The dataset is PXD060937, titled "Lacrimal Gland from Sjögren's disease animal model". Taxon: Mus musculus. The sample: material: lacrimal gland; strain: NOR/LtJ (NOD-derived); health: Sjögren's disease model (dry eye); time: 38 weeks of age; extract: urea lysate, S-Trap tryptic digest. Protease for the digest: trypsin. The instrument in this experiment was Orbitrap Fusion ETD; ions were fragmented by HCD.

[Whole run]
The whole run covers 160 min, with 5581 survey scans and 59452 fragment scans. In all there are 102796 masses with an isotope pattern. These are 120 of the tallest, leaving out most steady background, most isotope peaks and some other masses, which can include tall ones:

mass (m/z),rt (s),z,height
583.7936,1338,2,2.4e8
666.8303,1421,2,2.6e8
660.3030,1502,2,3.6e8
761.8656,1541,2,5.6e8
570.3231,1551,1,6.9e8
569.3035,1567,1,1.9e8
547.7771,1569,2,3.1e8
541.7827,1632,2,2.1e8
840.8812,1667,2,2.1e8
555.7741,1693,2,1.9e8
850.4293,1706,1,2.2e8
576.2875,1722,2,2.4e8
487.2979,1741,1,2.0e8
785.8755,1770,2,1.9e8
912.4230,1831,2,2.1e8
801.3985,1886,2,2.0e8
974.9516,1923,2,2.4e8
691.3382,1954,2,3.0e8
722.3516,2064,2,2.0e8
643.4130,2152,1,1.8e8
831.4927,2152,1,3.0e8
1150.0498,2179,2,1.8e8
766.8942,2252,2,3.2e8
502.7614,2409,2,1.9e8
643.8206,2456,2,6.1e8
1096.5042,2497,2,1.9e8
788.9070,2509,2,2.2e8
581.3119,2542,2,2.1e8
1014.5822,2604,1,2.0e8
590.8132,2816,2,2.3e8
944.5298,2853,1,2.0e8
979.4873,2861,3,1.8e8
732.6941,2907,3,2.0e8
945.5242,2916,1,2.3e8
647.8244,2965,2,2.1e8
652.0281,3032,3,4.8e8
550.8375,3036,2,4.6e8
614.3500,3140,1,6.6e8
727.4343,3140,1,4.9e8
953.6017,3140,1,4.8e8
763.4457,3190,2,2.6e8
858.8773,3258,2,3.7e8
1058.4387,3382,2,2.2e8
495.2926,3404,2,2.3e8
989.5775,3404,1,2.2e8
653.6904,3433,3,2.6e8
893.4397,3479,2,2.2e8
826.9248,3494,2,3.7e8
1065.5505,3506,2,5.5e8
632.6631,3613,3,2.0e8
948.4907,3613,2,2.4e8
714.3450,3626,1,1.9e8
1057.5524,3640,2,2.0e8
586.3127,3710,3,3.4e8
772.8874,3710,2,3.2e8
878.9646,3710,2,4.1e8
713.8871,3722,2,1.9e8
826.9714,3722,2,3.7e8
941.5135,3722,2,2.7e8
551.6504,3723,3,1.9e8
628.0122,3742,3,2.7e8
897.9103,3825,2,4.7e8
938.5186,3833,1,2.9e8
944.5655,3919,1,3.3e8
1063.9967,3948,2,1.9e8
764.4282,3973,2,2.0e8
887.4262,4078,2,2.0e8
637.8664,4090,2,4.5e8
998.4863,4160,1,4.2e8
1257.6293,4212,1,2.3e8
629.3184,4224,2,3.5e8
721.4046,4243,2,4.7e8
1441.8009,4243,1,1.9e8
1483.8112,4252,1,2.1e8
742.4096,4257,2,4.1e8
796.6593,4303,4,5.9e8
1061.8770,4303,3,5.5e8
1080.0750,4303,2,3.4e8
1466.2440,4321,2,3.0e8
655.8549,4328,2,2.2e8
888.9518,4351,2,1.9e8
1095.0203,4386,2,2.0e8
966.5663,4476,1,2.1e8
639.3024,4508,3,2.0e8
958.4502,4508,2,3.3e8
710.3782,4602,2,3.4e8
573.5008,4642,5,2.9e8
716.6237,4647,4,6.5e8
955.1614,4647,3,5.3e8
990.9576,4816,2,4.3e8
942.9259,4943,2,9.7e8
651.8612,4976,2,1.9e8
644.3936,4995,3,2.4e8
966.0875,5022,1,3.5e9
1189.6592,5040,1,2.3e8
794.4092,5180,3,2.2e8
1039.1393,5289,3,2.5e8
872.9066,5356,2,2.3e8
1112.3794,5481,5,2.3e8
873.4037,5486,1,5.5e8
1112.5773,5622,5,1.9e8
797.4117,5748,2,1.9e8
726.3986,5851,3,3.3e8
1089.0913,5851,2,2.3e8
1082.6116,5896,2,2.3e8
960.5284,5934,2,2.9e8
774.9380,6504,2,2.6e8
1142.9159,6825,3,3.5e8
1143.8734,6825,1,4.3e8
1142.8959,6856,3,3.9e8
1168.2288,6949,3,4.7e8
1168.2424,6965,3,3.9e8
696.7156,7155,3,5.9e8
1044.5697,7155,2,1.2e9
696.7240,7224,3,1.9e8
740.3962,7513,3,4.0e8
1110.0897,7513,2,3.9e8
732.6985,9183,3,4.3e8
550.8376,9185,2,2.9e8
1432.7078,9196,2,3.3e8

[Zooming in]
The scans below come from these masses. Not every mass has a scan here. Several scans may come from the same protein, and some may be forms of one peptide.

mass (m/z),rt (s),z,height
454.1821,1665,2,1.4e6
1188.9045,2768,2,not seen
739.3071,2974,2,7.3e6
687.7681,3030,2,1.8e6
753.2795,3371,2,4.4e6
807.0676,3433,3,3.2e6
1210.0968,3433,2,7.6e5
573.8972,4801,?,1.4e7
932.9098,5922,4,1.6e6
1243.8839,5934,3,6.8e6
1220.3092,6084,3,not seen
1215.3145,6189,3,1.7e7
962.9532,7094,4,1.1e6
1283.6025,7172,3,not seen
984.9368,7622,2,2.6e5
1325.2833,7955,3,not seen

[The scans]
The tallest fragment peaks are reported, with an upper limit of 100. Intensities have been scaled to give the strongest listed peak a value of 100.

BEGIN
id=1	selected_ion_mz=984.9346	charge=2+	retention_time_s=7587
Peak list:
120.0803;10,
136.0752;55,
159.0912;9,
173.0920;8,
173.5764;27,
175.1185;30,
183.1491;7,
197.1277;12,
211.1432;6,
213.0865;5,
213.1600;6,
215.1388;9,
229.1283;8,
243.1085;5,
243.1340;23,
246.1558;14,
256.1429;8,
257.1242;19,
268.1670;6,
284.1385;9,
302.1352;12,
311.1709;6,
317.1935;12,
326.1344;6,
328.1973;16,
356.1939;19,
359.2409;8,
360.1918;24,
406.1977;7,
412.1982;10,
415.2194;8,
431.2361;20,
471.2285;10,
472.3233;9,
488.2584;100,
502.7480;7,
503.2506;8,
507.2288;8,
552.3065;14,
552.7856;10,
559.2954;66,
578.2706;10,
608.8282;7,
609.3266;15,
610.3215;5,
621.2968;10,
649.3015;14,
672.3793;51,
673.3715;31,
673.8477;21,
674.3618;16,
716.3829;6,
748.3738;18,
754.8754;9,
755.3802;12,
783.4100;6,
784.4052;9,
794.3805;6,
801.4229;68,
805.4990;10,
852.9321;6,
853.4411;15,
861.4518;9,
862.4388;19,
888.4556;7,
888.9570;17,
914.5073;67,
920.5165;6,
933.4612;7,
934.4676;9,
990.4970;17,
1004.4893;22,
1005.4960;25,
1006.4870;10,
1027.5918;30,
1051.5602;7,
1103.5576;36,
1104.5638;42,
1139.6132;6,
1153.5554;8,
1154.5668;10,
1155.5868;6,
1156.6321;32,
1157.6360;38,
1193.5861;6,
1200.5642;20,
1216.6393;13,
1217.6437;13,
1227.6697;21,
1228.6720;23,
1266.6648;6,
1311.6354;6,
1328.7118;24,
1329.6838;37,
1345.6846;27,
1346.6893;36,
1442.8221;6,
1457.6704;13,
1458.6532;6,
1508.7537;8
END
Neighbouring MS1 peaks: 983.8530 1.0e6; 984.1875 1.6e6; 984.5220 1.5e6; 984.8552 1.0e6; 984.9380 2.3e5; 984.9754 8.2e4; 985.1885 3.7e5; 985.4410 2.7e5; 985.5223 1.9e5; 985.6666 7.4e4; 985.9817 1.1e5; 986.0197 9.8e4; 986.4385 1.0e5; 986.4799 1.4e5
Proposed sequence: [Acetyl]-ADPWQEC[Methylthio]MDYAVILAR [fairly high]
Source protein: Inositol monophosphatase 1 (Impa1, O55023)
Annotation: y1 (175.1185), y2 (246.1558), y3 (359.2409), y4 (472.3233), y7 (805.4990), y8 (920.5165), y9 (1051.5602), y10 (1200.5642), y12 (1457.6704), b3 (326.1344), y2-NH3 (229.1283), imm. Y (136.0752), imm. W (159.0912)
Probably mixed in: VGAGAPVYM[Oxidation]AAVLEYLTAEILELAGNAAR (3+, m/z 983.85): y3 (317.1935), b5 (356.1939), y4 (431.2361), y5 (488.2584), y6 (559.2954), y7 (672.3793), y8 (801.4229), y9 (914.5073), b11 (1004.4893), y10 (1027.5918), b12 (1103.5576), y11 (1156.6321), b13 (1216.6393), y12 (1227.6697), y13 (1328.7118), b14 (1345.6846), b15 (1508.7537)

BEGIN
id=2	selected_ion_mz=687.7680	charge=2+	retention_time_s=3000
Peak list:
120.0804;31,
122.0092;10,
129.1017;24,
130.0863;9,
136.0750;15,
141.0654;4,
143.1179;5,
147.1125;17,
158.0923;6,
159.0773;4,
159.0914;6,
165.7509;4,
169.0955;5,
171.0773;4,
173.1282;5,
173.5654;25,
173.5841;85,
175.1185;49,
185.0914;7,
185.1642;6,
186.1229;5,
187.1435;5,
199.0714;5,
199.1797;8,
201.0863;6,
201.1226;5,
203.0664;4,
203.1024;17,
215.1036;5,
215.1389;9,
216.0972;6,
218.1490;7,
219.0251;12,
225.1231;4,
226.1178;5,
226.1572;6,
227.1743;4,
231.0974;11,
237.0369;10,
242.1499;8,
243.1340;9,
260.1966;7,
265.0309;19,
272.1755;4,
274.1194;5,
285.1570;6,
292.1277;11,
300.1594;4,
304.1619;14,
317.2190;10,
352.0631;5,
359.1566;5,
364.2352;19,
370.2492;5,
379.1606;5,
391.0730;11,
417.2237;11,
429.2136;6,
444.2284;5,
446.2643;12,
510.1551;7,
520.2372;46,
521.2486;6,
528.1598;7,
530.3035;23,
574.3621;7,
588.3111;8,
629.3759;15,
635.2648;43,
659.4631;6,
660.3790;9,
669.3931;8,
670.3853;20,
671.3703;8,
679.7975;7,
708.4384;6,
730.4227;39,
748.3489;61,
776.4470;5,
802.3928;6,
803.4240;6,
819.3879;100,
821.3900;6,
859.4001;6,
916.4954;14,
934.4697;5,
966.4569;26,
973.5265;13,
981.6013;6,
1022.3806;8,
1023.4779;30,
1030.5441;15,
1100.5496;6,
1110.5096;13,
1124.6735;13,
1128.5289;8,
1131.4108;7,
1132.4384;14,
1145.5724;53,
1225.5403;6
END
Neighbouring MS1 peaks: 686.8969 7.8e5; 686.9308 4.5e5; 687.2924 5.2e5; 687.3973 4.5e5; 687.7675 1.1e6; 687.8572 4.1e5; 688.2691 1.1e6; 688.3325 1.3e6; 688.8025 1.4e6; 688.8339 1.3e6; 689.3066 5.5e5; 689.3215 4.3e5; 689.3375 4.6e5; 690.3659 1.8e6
Proposed sequence: C[Methylthio]DSGFALDSEER [high]
Source protein: Fibrillin-1 (Fbn1, Q61554)
Annotation: y1 (175.1185), y2 (304.1619), y4 (520.2372), y5 (635.2648), y6 (748.3489), y7 (819.3879), y8 (966.4569), y9 (1023.4779), y10 (1110.5096), y11 (1225.5403), b2 (265.0309), b3 (352.0631), y1-NH3 (158.0923), b4-H2O (391.0730), a1 (122.0092), a2 (237.0369), int. SGF-H2O (274.1194), int. SGF (292.1277), imm. F (120.0804)

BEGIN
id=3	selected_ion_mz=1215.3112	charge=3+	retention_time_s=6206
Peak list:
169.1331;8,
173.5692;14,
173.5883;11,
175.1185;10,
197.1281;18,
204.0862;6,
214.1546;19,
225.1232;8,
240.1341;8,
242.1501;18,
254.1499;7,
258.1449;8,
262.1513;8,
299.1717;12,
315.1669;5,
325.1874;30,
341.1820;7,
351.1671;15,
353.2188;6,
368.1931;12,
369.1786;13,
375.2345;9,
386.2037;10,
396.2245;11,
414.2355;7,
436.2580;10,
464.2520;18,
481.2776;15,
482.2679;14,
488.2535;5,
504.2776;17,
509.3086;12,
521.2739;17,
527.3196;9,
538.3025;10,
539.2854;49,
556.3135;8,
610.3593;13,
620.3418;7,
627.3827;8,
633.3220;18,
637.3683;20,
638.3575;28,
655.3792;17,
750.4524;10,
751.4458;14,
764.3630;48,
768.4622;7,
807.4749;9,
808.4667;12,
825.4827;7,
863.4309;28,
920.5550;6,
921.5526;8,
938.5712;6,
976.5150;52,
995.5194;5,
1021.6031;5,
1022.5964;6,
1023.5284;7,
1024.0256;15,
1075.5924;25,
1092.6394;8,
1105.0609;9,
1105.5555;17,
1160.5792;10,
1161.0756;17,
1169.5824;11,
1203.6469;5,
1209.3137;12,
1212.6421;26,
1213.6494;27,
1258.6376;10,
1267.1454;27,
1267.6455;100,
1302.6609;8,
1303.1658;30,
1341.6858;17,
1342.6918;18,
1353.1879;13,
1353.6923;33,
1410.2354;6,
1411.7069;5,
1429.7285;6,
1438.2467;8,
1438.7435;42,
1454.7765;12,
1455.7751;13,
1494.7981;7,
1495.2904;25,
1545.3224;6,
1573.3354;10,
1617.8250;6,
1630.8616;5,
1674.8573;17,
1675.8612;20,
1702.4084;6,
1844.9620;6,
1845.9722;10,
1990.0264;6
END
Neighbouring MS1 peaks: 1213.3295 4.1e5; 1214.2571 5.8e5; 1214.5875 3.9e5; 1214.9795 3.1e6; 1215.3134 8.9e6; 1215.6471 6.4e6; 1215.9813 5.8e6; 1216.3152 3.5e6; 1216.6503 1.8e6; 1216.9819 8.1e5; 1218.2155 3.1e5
Proposed sequence: QLGSLGVLGITAPVQYGGSGLGYLEHVLVMEEISR as its M+1 isotope [medium]; alternatively QLGSLGVLGITAPVQ[Deamidated]YGGSGLGYLEHVLVMEEISR [very low]
The 1 Da shift has two readings: isotope or deamidation.
Source protein: Isovaleryl-CoA dehydrogenase, mitochondrial (Ivd, Q9JHI5)
Annotation for the leading candidate: y1 (175.1185), y2 (262.1513), y3 (375.2345), y4 (504.2776), y5 (633.3220), y6 (764.3630), y7 (863.4309), y8 (976.5150), y9 (1075.5924), y9++ (538.3025), y10 (1212.6421), y11 (1341.6858), y12 (1454.7765), y13 (1617.8250), y14 (1674.8573), y16 (1844.9620), y19++ (1023.5284), y20++ (1105.0609), y23++ (1267.1454), y24++ (1302.6609), y25++ (1353.1879), y27++ (1438.2467), y28++ (1494.7981), b2 (242.1501), b3 (299.1717), b4 (386.2037), b6 (556.3135), b7 (655.3792), b8 (768.4622), b9 (825.4827), b10 (938.5712), y21-NH3++ (1160.5792), y23-NH3++ (1258.6376), y27-NH3++ (1429.7285), b2-NH3 (225.1232), b4-H2O (368.1931), b4-NH3 (369.1786), b5-H2O (481.2776), b5-NH3 (482.2679), b6-NH3 (539.2854), b7-H2O (637.3683), b7-NH3 (638.3575), b8-H2O (750.4524), b9-H2O (807.4749), b9-NH3 (808.4667), b10-H2O (920.5550), b10-NH3 (921.5526), b11-H2O (1021.6031), b11-NH3 (1022.5964), b12-H2O (1092.6394), a2 (214.1546), a7 (627.3827), precursor-NH3+++ (1209.3137), int. PV-CO (169.1331), int. PV (197.1281), int. LGS-H2O (240.1341), int. LGS (258.1449), int. GSLG (315.1669), int. PVQ (325.1874), int. APVQ (396.2245), int. PVQY (488.2535), y19++ 13C (1024.0256), y20++ 13C (1105.5555), y21-NH3++ 13C (1161.0756), y10 13C (1213.6494), y23++ 13C (1267.6455), y24++ 13C (1303.1658), y11 13C (1342.6918), y25++ 13C (1353.6923), y27++ 13C (1438.7435), y12 13C (1455.7751), y28++ 13C (1495.2904), y14 13C (1675.8612), y16 13C (1845.9722)

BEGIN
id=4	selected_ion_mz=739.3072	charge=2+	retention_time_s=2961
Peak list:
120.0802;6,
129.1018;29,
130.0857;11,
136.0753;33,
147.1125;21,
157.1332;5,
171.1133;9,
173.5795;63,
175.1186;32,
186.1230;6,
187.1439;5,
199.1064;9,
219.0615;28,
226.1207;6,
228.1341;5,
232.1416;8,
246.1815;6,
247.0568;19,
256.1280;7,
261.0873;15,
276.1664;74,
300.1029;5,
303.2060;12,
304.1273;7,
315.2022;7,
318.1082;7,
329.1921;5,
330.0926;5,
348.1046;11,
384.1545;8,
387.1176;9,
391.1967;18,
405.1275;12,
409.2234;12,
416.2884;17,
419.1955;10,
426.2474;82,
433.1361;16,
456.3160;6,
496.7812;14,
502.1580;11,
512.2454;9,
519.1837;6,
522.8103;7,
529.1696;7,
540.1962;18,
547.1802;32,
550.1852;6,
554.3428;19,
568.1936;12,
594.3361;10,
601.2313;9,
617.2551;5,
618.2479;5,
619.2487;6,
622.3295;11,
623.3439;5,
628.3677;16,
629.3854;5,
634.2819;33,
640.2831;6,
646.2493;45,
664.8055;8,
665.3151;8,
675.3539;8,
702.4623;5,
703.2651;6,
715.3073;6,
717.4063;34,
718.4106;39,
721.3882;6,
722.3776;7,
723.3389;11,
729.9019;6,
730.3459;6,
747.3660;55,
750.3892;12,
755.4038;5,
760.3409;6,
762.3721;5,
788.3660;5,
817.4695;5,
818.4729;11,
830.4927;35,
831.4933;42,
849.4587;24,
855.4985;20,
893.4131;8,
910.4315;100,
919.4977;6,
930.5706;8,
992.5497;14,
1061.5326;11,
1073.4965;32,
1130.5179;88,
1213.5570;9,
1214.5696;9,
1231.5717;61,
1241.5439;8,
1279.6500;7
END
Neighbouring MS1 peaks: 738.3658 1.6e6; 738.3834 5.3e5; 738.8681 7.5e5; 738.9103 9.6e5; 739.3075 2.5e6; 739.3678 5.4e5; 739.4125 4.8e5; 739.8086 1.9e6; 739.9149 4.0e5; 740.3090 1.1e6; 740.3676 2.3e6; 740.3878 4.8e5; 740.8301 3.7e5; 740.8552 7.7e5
Proposed sequence: C[Methylthio]PTGYYLNEDTR [high]
Source protein: Fibrillin-1 (Fbn1, Q61554)
Annotation: y1 (175.1186), y2 (276.1664), y3 (391.1967), y5 (634.2819), y6 (747.3660), y7 (910.4315), y8 (1073.4965), y9 (1130.5179), y10 (1231.5717), y11++ (664.8055), b2 (247.0568), b3 (348.1046), b4 (405.1275), b5 (568.1936), y5-NH3 (617.2551), y6-NH3 (730.3459), y7-NH3 (893.4131), y10-H2O (1213.5570), b3-H2O (330.0926), b4-H2O (387.1176), b5-H2O (550.1852), a2 (219.0615), a5 (540.1962), int. PTG (256.1280), int. GYY (384.1545), int. PTGY (419.1955), imm. Y (136.0753), y10-H2O 13C (1214.5696)

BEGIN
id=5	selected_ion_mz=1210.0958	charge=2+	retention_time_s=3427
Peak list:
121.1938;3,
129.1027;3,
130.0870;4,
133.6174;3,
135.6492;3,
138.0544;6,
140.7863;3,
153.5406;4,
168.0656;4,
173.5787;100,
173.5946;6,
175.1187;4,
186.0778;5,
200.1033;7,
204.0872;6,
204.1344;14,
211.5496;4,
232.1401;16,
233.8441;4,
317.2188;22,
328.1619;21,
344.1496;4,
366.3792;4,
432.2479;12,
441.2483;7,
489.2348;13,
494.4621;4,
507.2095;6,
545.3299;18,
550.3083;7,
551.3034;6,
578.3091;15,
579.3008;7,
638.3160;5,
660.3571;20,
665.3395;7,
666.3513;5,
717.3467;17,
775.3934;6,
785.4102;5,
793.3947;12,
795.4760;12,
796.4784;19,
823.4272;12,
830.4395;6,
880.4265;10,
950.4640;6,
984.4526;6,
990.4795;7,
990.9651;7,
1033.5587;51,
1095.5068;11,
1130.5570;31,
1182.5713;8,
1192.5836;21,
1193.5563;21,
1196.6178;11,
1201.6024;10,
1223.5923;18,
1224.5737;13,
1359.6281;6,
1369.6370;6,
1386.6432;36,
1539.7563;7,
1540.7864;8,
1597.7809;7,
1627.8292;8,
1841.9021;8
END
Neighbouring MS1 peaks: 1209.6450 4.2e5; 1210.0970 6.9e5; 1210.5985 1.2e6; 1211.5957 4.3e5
Proposed sequence: AQQIHSQSSQQYPLYDLDLGK [high]
Source protein: Desmoplakin (Dsp, E9Q557)
Annotation: y2 (204.1344), y3 (317.2188), y4 (432.2479), y5 (545.3299), y6 (660.3571), y7 (823.4272), y9 (1033.5587), y10 (1196.6178), y13 (1539.7563), y16 (1841.9021), b2 (200.1033), b3 (328.1619), b4 (441.2483), b5 (578.3091), b6 (665.3395), b7 (793.3947), b8 (880.4265), b10 (1095.5068), b11 (1223.5923), b12 (1386.6432), y1-H2O (129.1027), y1-NH3 (130.0870), b7-H2O (775.3934), b12-NH3 (1369.6370), a5 (550.3083), precursor-NH3++ (1201.6024), int. PLYD (489.2348), int. YDLD (507.2095), int. PLYDLD (717.3467)

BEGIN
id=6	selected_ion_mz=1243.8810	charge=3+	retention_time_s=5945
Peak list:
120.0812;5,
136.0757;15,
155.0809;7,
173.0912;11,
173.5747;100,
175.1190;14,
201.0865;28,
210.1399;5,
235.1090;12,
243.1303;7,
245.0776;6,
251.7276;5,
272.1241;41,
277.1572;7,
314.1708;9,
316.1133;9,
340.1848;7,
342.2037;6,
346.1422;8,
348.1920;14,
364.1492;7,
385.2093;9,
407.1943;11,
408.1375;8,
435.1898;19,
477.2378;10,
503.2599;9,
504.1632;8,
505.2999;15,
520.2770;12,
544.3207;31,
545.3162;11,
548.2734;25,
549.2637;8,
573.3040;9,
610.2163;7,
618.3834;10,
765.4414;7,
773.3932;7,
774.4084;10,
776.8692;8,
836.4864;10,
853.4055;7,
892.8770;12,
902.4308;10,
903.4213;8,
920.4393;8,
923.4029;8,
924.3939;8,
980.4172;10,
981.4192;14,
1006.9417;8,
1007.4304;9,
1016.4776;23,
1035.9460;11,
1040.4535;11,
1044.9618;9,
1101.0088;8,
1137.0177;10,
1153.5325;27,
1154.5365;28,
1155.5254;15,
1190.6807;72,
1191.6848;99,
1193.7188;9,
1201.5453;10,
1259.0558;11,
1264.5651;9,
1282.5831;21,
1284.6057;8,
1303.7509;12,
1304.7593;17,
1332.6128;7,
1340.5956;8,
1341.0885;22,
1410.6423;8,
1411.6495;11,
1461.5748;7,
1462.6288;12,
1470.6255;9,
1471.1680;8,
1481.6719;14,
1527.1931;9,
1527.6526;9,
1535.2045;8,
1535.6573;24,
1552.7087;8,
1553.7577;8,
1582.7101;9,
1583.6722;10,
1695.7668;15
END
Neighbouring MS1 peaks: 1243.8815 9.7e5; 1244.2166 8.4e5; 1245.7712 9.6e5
Proposed sequence: AEAYLIEEMYDEAIQ[Deamidated]DYEAAQEHNENDQQIR [medium]; alternatively AEAYLIEEMYDEAIQDYEAAQEHNENDQQIR as its M+1 isotope [very low]
The 1 Da shift has two readings: isotope or deamidation.
Source protein: DnaJ homolog subfamily C member 3 (Dnajc3, Q91YW3)
Annotation for the leading candidate: y1 (175.1190), y4 (544.3207), y6 (773.3932), y7 (902.4308), y8 (1016.4776), y9 (1153.5325), y10 (1282.5831), y11 (1410.6423), y12 (1481.6719), y13 (1552.7087), y13++ (776.8692), y16++ (980.4172), y17++ (1044.9618), y19++ (1137.0177), y20++ (1201.5453), y21++ (1259.0558), y22++ (1340.5956), y24++ (1470.6255), b2 (201.0865), b3 (272.1241), b4 (435.1898), b5 (548.2734), y10-H2O (1264.5651), y13-NH3 (1535.6573), y17-H2O++ (1035.9460), b26-NH3++ (1527.6526), a2 (173.0912), a4 (407.1943), a5 (520.2770), int. EAI (314.1708), int. DEA (316.1133), int. EAY-H2O (346.1422), int. AYL (348.1920), int. EAY (364.1492), int. EAYL (477.2378), imm. Y (136.0757), y9 13C (1154.5365), y22++ 13C (1341.0885), y11 13C (1411.6495)

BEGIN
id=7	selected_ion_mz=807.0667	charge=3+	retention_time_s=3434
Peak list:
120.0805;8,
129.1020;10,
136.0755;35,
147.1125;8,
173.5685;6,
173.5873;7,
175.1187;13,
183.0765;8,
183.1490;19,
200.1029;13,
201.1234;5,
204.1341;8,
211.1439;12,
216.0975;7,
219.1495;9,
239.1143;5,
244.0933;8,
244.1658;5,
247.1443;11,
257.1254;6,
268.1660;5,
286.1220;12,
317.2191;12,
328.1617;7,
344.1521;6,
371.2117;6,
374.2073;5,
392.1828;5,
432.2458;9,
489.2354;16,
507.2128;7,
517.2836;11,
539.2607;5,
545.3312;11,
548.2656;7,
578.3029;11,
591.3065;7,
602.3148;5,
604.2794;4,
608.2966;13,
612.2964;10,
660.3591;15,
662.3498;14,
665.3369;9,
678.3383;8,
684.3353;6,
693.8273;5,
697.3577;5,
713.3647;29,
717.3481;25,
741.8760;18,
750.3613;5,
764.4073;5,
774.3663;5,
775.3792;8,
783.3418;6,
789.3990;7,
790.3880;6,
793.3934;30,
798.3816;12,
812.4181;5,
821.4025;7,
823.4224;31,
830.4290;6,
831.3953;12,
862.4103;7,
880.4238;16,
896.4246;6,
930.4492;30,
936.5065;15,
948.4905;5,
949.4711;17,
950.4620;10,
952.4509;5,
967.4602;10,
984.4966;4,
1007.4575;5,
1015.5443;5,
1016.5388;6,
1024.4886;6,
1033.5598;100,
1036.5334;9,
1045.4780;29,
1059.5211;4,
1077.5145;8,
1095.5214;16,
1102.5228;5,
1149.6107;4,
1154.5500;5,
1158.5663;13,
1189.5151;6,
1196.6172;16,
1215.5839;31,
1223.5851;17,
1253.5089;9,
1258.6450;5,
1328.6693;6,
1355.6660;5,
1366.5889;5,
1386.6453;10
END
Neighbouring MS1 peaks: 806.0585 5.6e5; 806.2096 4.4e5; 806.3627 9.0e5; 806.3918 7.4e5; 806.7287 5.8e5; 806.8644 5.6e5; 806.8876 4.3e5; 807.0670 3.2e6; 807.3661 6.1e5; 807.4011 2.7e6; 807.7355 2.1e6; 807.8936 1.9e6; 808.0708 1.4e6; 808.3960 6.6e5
Same neutral mass as scan 5, at another charge and at about the same time. Shared peaks include that scan's y2, y3, y4, y5, y6, y7, y9 and y10.
Proposed sequence: AQQIHSQSSQQYPLYDLDLGK [high]
Source protein: Desmoplakin (Dsp, E9Q557)
Annotation: y1 (147.1125), y2 (204.1341), y3 (317.2191), y4 (432.2458), y5 (545.3312), y6 (660.3591), y7 (823.4224), y8 (936.5065), y9 (1033.5598), y9++ (517.2836), y10 (1196.6172), b2 (200.1029), b3 (328.1617), b5 (578.3029), b6 (665.3369), b7 (793.3934), b8 (880.4238), b9 (967.4602), b10 (1095.5214), b10++ (548.2656), b11 (1223.5851), b11++ (612.2964), b12 (1386.6453), b12++ (693.8273), y1-H2O (129.1020), y9-H2O (1015.5443), y9-NH3 (1016.5388), b2-NH3 (183.0765), b7-H2O (775.3792), b8-H2O (862.4103), b10-H2O (1077.5145), b10-H2O++ (539.2607), b14-NH3++ (790.3880), int. PL-CO (183.1490), int. PL (211.1439), int. SQ (216.0975), int. QQ (257.1254), int. YPL (374.2073), int. LYD (392.1828), int. PLYD (489.2354), int. YDLD (507.2128), int. PLYDLD (717.3481), imm. Y (136.0755)
Probably mixed in: MGPLGLDHMASSIER (2+, m/z 807.39): y1 (175.1187), b3 (286.1220), y6 (662.3498), b8 (821.4025), y8 (930.4492), y9 (1045.4780), y10 (1158.5663), y11 (1215.5839), y12 (1328.6693)

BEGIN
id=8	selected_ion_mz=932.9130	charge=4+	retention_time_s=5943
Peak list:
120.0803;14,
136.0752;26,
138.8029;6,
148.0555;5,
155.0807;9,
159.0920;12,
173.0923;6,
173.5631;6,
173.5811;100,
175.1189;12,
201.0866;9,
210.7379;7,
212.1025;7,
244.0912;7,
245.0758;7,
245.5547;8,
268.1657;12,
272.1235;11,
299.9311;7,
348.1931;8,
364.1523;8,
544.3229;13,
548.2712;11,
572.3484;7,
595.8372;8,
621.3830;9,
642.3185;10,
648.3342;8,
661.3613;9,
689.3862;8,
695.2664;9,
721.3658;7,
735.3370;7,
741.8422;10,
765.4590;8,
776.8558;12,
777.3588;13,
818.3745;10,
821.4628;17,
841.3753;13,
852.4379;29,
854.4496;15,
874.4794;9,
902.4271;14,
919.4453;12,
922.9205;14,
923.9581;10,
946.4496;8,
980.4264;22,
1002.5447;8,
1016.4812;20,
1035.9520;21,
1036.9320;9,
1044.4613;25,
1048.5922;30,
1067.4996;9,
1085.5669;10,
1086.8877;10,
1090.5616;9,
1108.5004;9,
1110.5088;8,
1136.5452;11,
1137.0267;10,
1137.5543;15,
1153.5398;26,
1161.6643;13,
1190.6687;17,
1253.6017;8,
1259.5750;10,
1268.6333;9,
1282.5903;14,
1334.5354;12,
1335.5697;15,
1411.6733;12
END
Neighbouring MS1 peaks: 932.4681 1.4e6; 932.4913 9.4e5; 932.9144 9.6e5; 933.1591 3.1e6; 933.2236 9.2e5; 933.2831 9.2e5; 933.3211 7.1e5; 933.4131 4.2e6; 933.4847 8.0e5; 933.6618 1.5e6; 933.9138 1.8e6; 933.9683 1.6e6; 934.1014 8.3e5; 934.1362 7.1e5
Proposed sequence: AEAYLIEEMYDEAIQDYEAAQEHNENDQQIR [high]
Source protein: DnaJ homolog subfamily C member 3 (Dnajc3, Q91YW3)
Annotation: y1 (175.1189), y4 (544.3229), y7 (902.4271), y8 (1016.4812), y9 (1153.5398), y10 (1282.5903), y13++ (776.8558), y14++ (841.3753), y15++ (922.9205), y16++ (980.4264), y17++ (1044.4613), b2 (201.0866), b3 (272.1235), b5 (548.2712), b6 (661.3613), b8 (919.4453), y5-NH3 (642.3185), y17-NH3++ (1035.9520), a2 (173.0923), int. AYL (348.1931), int. EAY (364.1523), imm. Y (136.0752), y13++ 13C (777.3588)

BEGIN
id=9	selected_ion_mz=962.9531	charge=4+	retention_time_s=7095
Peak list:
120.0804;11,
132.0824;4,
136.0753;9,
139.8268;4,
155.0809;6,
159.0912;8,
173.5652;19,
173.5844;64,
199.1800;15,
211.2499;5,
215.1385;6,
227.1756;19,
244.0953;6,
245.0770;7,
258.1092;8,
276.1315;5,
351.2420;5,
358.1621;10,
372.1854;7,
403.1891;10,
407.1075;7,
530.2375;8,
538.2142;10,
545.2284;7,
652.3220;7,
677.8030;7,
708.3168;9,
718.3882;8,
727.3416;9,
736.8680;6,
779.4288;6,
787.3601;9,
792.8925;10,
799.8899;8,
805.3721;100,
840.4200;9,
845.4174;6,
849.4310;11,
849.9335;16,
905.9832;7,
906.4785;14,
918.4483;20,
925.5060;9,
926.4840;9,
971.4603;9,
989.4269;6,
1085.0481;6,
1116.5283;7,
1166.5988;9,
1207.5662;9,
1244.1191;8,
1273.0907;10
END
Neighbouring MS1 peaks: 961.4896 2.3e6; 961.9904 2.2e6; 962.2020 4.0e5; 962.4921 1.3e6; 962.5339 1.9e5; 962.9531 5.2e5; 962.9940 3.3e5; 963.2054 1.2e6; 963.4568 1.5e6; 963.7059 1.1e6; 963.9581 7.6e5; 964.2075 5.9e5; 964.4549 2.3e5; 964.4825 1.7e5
Proposed sequence: ILC[Methylthio]PGGEGFRPNPITVILEDIDEC[Methylthio]QELPGLC[Methylthio]QGGK [fairly high]
Source protein: Fibrillin-1 (Fbn1, Q61554)
Annotation: y5 (538.2142), y7 (708.3168), y8 (805.3721), y8++ (403.1891), y9 (918.4483), b2 (227.1756), b5 (530.2375), b15++ (799.8899), b16++ (849.4310), b17++ (905.9832), y4-NH3 (372.1854), y23-NH3++ (1273.0907), b3-H2O (358.1621), b16-H2O++ (840.4200), a2 (199.1800), int. PG (155.0809), int. IT (215.1385), int. GGE (244.0953), int. ED (245.0770), int. QE (258.1092), int. EC[Methylthio]Q (407.1075), imm. F (120.0804), b16++ 13C (849.9335), b17++ 13C (906.4785)

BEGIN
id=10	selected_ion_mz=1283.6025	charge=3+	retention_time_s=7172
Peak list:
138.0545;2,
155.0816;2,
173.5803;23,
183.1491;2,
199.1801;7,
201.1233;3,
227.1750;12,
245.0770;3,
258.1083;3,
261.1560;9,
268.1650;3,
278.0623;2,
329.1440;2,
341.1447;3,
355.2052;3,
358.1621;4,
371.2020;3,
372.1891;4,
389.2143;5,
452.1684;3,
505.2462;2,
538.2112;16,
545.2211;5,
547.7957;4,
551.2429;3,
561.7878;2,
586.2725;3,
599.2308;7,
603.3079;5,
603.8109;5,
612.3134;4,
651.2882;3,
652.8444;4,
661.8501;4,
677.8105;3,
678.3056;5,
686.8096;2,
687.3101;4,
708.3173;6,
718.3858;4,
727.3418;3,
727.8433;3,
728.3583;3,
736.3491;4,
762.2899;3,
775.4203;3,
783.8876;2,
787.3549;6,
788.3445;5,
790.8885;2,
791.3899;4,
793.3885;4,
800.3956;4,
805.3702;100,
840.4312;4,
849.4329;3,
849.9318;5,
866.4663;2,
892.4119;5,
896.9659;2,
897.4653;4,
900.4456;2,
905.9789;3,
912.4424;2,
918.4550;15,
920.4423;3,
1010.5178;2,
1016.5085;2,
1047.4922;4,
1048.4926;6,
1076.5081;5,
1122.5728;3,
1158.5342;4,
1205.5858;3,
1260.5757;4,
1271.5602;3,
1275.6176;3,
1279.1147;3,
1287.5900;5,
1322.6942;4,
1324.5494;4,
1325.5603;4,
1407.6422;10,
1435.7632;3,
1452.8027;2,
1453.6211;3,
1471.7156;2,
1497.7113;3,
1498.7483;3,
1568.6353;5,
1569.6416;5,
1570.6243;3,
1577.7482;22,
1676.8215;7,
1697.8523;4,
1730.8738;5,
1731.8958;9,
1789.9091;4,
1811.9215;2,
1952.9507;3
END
The same neutral mass as scan 9, in a different charge state. The peaks in common include scan 9's b2, b16++, b17++, y5, y7, y8 and y9.
Proposed sequence: ILC[Methylthio]PGGEGFRPNPITVILEDIDEC[Methylthio]QELPGLC[Methylthio]QGGK [high]
Source protein: Fibrillin-1 (Fbn1, Q61554)
Annotation: y3 (261.1560), y4 (389.2143), y5 (538.2112), y6 (651.2882), y7 (708.3173), y8 (805.3702), y9 (918.4550), y10 (1047.4922), y12 (1324.5494), y13 (1453.6211), y14 (1568.6353), b2 (227.1750), b10 (1076.5081), b12 (1287.5900), b14 (1497.7113), b16 (1697.8523), b16++ (849.4329), b17++ (905.9789), y4-H2O (371.2020), y4-NH3 (372.1891), y8-NH3 (788.3445), y11-NH3 (1158.5342), b3-H2O (358.1621), b15-H2O++ (790.8885), b15-NH3++ (791.3899), b16-H2O++ (840.4312), b17-H2O++ (896.9659), b17-NH3++ (897.4653), a2 (199.1801), int. PG (155.0816), int. TV (201.1233), int. ED (245.0770), int. QE (258.1083), int. LPG (268.1650), int. C[Methylthio]Q (278.0623), int. PGGE (341.1447), int. PGLC[Methylthio]Q (545.2211), b16++ 13C (849.9318), y12 13C (1325.5603), y14 13C (1569.6416)

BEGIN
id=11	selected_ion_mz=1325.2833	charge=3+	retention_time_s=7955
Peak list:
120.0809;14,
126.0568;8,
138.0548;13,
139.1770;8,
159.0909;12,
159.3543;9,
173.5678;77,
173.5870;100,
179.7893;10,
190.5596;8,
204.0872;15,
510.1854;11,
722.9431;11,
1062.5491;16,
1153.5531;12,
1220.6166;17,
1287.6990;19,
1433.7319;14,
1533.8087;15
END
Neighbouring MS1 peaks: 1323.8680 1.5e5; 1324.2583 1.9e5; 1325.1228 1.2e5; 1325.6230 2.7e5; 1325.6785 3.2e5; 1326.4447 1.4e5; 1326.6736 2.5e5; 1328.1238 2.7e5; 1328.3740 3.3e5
Proposed sequence: no peptide assigned

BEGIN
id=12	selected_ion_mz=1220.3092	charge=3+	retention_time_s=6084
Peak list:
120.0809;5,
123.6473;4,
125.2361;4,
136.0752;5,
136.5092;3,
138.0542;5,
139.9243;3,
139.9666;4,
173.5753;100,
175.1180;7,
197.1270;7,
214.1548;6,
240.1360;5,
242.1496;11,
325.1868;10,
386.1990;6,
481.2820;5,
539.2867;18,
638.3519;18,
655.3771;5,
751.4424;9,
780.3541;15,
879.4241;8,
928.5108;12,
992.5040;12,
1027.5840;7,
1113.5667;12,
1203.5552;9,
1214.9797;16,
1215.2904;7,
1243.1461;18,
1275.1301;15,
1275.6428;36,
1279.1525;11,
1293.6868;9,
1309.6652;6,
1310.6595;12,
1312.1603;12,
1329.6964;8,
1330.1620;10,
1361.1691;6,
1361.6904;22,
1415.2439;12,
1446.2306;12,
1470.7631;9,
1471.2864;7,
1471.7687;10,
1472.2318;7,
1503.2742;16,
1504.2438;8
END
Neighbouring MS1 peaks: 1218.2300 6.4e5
Proposed sequence: QLGSLGVLGITAPVQYGGSGLGYLEHVLVM[Oxidation]EEISR [fairly high]
Source protein: Isovaleryl-CoA dehydrogenase, mitochondrial (Ivd, Q9JHI5)
Annotation: y1 (175.1180), y6 (780.3541), y7 (879.4241), y8 (992.5040), y12 (1470.7631), y23++ (1275.1301), y24++ (1310.6595), y25++ (1361.1691), y27++ (1446.2306), b2 (242.1496), b4 (386.1990), b7 (655.3771), y8-CH4SO (928.5108), b5-H2O (481.2820), b6-NH3 (539.2867), b7-NH3 (638.3519), b8-NH3 (751.4424), a2 (214.1548), int. PVQ (325.1868), imm. Y (136.0752), y23++ 13C (1275.6428), y12 13C (1471.7687)

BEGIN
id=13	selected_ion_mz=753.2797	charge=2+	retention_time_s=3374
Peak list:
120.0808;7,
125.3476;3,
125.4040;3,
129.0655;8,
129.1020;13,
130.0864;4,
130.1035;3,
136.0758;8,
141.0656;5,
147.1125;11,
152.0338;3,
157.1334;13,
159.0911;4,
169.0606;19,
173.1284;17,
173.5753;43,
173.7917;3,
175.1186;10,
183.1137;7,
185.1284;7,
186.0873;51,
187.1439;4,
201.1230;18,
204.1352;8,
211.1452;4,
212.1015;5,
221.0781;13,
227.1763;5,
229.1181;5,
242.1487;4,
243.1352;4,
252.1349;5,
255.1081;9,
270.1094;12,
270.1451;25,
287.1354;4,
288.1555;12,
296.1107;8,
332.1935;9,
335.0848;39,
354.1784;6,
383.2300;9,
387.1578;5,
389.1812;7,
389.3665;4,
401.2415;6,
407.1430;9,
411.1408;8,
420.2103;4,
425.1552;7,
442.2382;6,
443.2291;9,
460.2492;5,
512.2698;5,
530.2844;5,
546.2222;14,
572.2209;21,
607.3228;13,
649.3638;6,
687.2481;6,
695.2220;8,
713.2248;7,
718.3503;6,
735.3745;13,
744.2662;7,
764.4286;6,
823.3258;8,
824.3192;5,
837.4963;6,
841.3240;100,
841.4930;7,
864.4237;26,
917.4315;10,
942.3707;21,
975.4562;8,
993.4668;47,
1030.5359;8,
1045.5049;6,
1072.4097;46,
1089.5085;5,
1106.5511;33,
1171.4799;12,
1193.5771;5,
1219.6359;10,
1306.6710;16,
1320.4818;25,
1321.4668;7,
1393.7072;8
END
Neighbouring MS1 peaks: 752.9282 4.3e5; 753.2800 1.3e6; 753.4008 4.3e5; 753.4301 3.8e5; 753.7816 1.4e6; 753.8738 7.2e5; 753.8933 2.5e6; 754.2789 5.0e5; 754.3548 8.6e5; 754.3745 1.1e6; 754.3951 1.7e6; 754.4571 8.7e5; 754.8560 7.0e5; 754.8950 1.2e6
Proposed sequence: not identified

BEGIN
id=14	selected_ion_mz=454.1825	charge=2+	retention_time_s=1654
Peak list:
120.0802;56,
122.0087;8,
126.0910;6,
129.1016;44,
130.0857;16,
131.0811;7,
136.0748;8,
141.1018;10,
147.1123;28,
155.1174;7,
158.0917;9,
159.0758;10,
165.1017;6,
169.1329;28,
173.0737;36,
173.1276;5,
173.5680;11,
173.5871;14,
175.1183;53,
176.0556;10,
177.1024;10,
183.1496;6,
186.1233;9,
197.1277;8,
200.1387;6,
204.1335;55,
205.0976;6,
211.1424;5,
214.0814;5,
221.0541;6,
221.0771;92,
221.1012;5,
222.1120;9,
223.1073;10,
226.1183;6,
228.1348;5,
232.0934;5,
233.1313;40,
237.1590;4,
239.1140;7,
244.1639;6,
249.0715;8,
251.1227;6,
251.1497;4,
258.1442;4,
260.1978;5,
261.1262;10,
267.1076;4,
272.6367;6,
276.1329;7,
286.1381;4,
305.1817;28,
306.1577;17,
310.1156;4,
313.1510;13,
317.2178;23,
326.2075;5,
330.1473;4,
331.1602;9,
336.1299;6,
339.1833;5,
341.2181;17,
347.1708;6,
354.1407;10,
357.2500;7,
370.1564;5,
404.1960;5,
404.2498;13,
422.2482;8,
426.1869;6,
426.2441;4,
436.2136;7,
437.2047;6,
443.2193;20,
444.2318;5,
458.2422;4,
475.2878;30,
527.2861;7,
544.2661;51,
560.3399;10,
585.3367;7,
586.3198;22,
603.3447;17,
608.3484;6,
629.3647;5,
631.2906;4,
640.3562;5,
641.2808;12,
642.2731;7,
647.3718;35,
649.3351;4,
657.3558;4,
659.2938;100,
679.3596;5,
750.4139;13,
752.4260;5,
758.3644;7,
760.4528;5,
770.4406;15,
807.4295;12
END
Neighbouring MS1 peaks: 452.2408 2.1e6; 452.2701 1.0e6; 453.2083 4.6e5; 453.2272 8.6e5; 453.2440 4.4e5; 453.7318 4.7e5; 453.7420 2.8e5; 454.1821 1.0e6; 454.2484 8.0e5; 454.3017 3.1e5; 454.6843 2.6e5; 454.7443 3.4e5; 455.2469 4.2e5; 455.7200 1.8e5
Proposed sequence: C[Methylthio]VDTHMR [high]
Source protein: Fibrillin-1 (Fbn1, Q61554) (or a close relative)
Annotation: y1 (175.1183), y2 (306.1577), y3 (443.2193), y4 (544.2661), y4++ (272.6367), y5 (659.2938), y5++ (330.1473), y6 (758.3644), b2 (249.0715), y1-NH3 (158.0917), y3-NH3 (426.1869), y5-H2O (641.2808), y5-NH3 (642.2731), a1 (122.0087), a2 (221.0771), int. DTH-H2O (336.1299), int. DTH (354.1407), int. THM (370.1564)

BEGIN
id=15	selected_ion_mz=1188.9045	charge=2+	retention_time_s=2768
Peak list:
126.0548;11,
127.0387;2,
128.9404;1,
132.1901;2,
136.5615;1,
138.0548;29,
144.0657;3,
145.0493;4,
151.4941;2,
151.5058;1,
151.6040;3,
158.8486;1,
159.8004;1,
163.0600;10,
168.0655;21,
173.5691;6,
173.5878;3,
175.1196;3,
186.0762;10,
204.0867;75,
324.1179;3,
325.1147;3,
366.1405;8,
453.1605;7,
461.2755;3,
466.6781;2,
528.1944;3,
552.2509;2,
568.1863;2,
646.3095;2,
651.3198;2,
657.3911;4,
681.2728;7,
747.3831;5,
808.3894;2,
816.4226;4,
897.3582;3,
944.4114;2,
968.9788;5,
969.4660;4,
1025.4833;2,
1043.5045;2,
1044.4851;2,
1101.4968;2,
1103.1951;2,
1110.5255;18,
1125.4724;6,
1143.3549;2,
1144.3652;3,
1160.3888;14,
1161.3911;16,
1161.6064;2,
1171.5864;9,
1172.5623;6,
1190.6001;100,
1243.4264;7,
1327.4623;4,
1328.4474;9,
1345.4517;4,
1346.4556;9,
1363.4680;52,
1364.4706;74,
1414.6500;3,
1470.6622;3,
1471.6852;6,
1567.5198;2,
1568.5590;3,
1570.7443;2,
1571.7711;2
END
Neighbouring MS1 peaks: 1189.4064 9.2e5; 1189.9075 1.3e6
Proposed sequence: N[Glycan:HexNAc2Hex5]C[Methylthio]TDIDEC[Methylthio]R [fairly high]
Source protein: Fibrillin-1 (Fbn1, Q61554) (or a close relative)
Annotation: y1 (175.1196), y2 (324.1179), y3 (453.1605), y4 (568.1863), y5 (681.2728), ox HexNAc fragment (138.0548), ox HexNAc fragment (144.0657), ox HexNAc-2H2O (168.0655), ox HexNAc-H2O (186.0762), ox HexNAc (204.0867), ox HexHexNAc (366.1405), ox Hex2HexNAc (528.1944), Y0 (1160.3888), Y1 (1363.4680), Y0 13C (1161.3911), Y1 13C (1364.4706)

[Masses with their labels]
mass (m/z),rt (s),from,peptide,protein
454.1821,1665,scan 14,C[Methylthio]VDTHMR,Fbn1 (or a close relative)
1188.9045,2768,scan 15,N[Glycan:HexNAc2Hex5]C[Methylthio]TDIDEC[Methylthio]R,Fbn1 (or a close relative)
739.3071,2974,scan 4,C[Methylthio]PTGYYLNEDTR,Fbn1
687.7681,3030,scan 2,C[Methylthio]DSGFALDSEER,Fbn1
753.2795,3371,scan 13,unlabelled,-
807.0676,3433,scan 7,AQQIHSQSSQQYPLYDLDLGK,Dsp
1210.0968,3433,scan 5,AQQIHSQSSQQYPLYDLDLGK,Dsp
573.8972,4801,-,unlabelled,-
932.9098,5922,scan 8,AEAYLIEEMYDEAIQDYEAAQEHNENDQQIR,Dnajc3
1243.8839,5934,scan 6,AEAYLIEEMYDEAIQ[Deamidated]DYEAAQEHNENDQQIR (uncertain),Dnajc3
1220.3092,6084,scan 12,QLGSLGVLGITAPVQYGGSGLGYLEHVLVM[Oxidation]EEISR,Ivd
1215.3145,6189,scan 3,QLGSLGVLGITAPVQYGGSGLGYLEHVLVMEEISR as its M+1 isotope (uncertain),Ivd
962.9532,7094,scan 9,ILC[Methylthio]PGGEGFRPNPITVILEDIDEC[Methylthio]QELPGLC[Methylthio]QGGK,Fbn1
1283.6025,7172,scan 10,ILC[Methylthio]PGGEGFRPNPITVILEDIDEC[Methylthio]QELPGLC[Methylthio]QGGK,Fbn1
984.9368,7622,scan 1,[Acetyl]-ADPWQEC[Methylthio]MDYAVILAR,Impa1
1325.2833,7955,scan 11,unlabelled,-

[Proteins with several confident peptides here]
- Scans 2, 4, 9, 10, 14 and 15: 5 peptides of Fibrillin-1 (Fbn1, Q61554). These scans cover residues 654-660, 1057-1077, 1589-1623 and 1635-1646 of its 2873 residues. 2 of the peptides could also come from a close relative.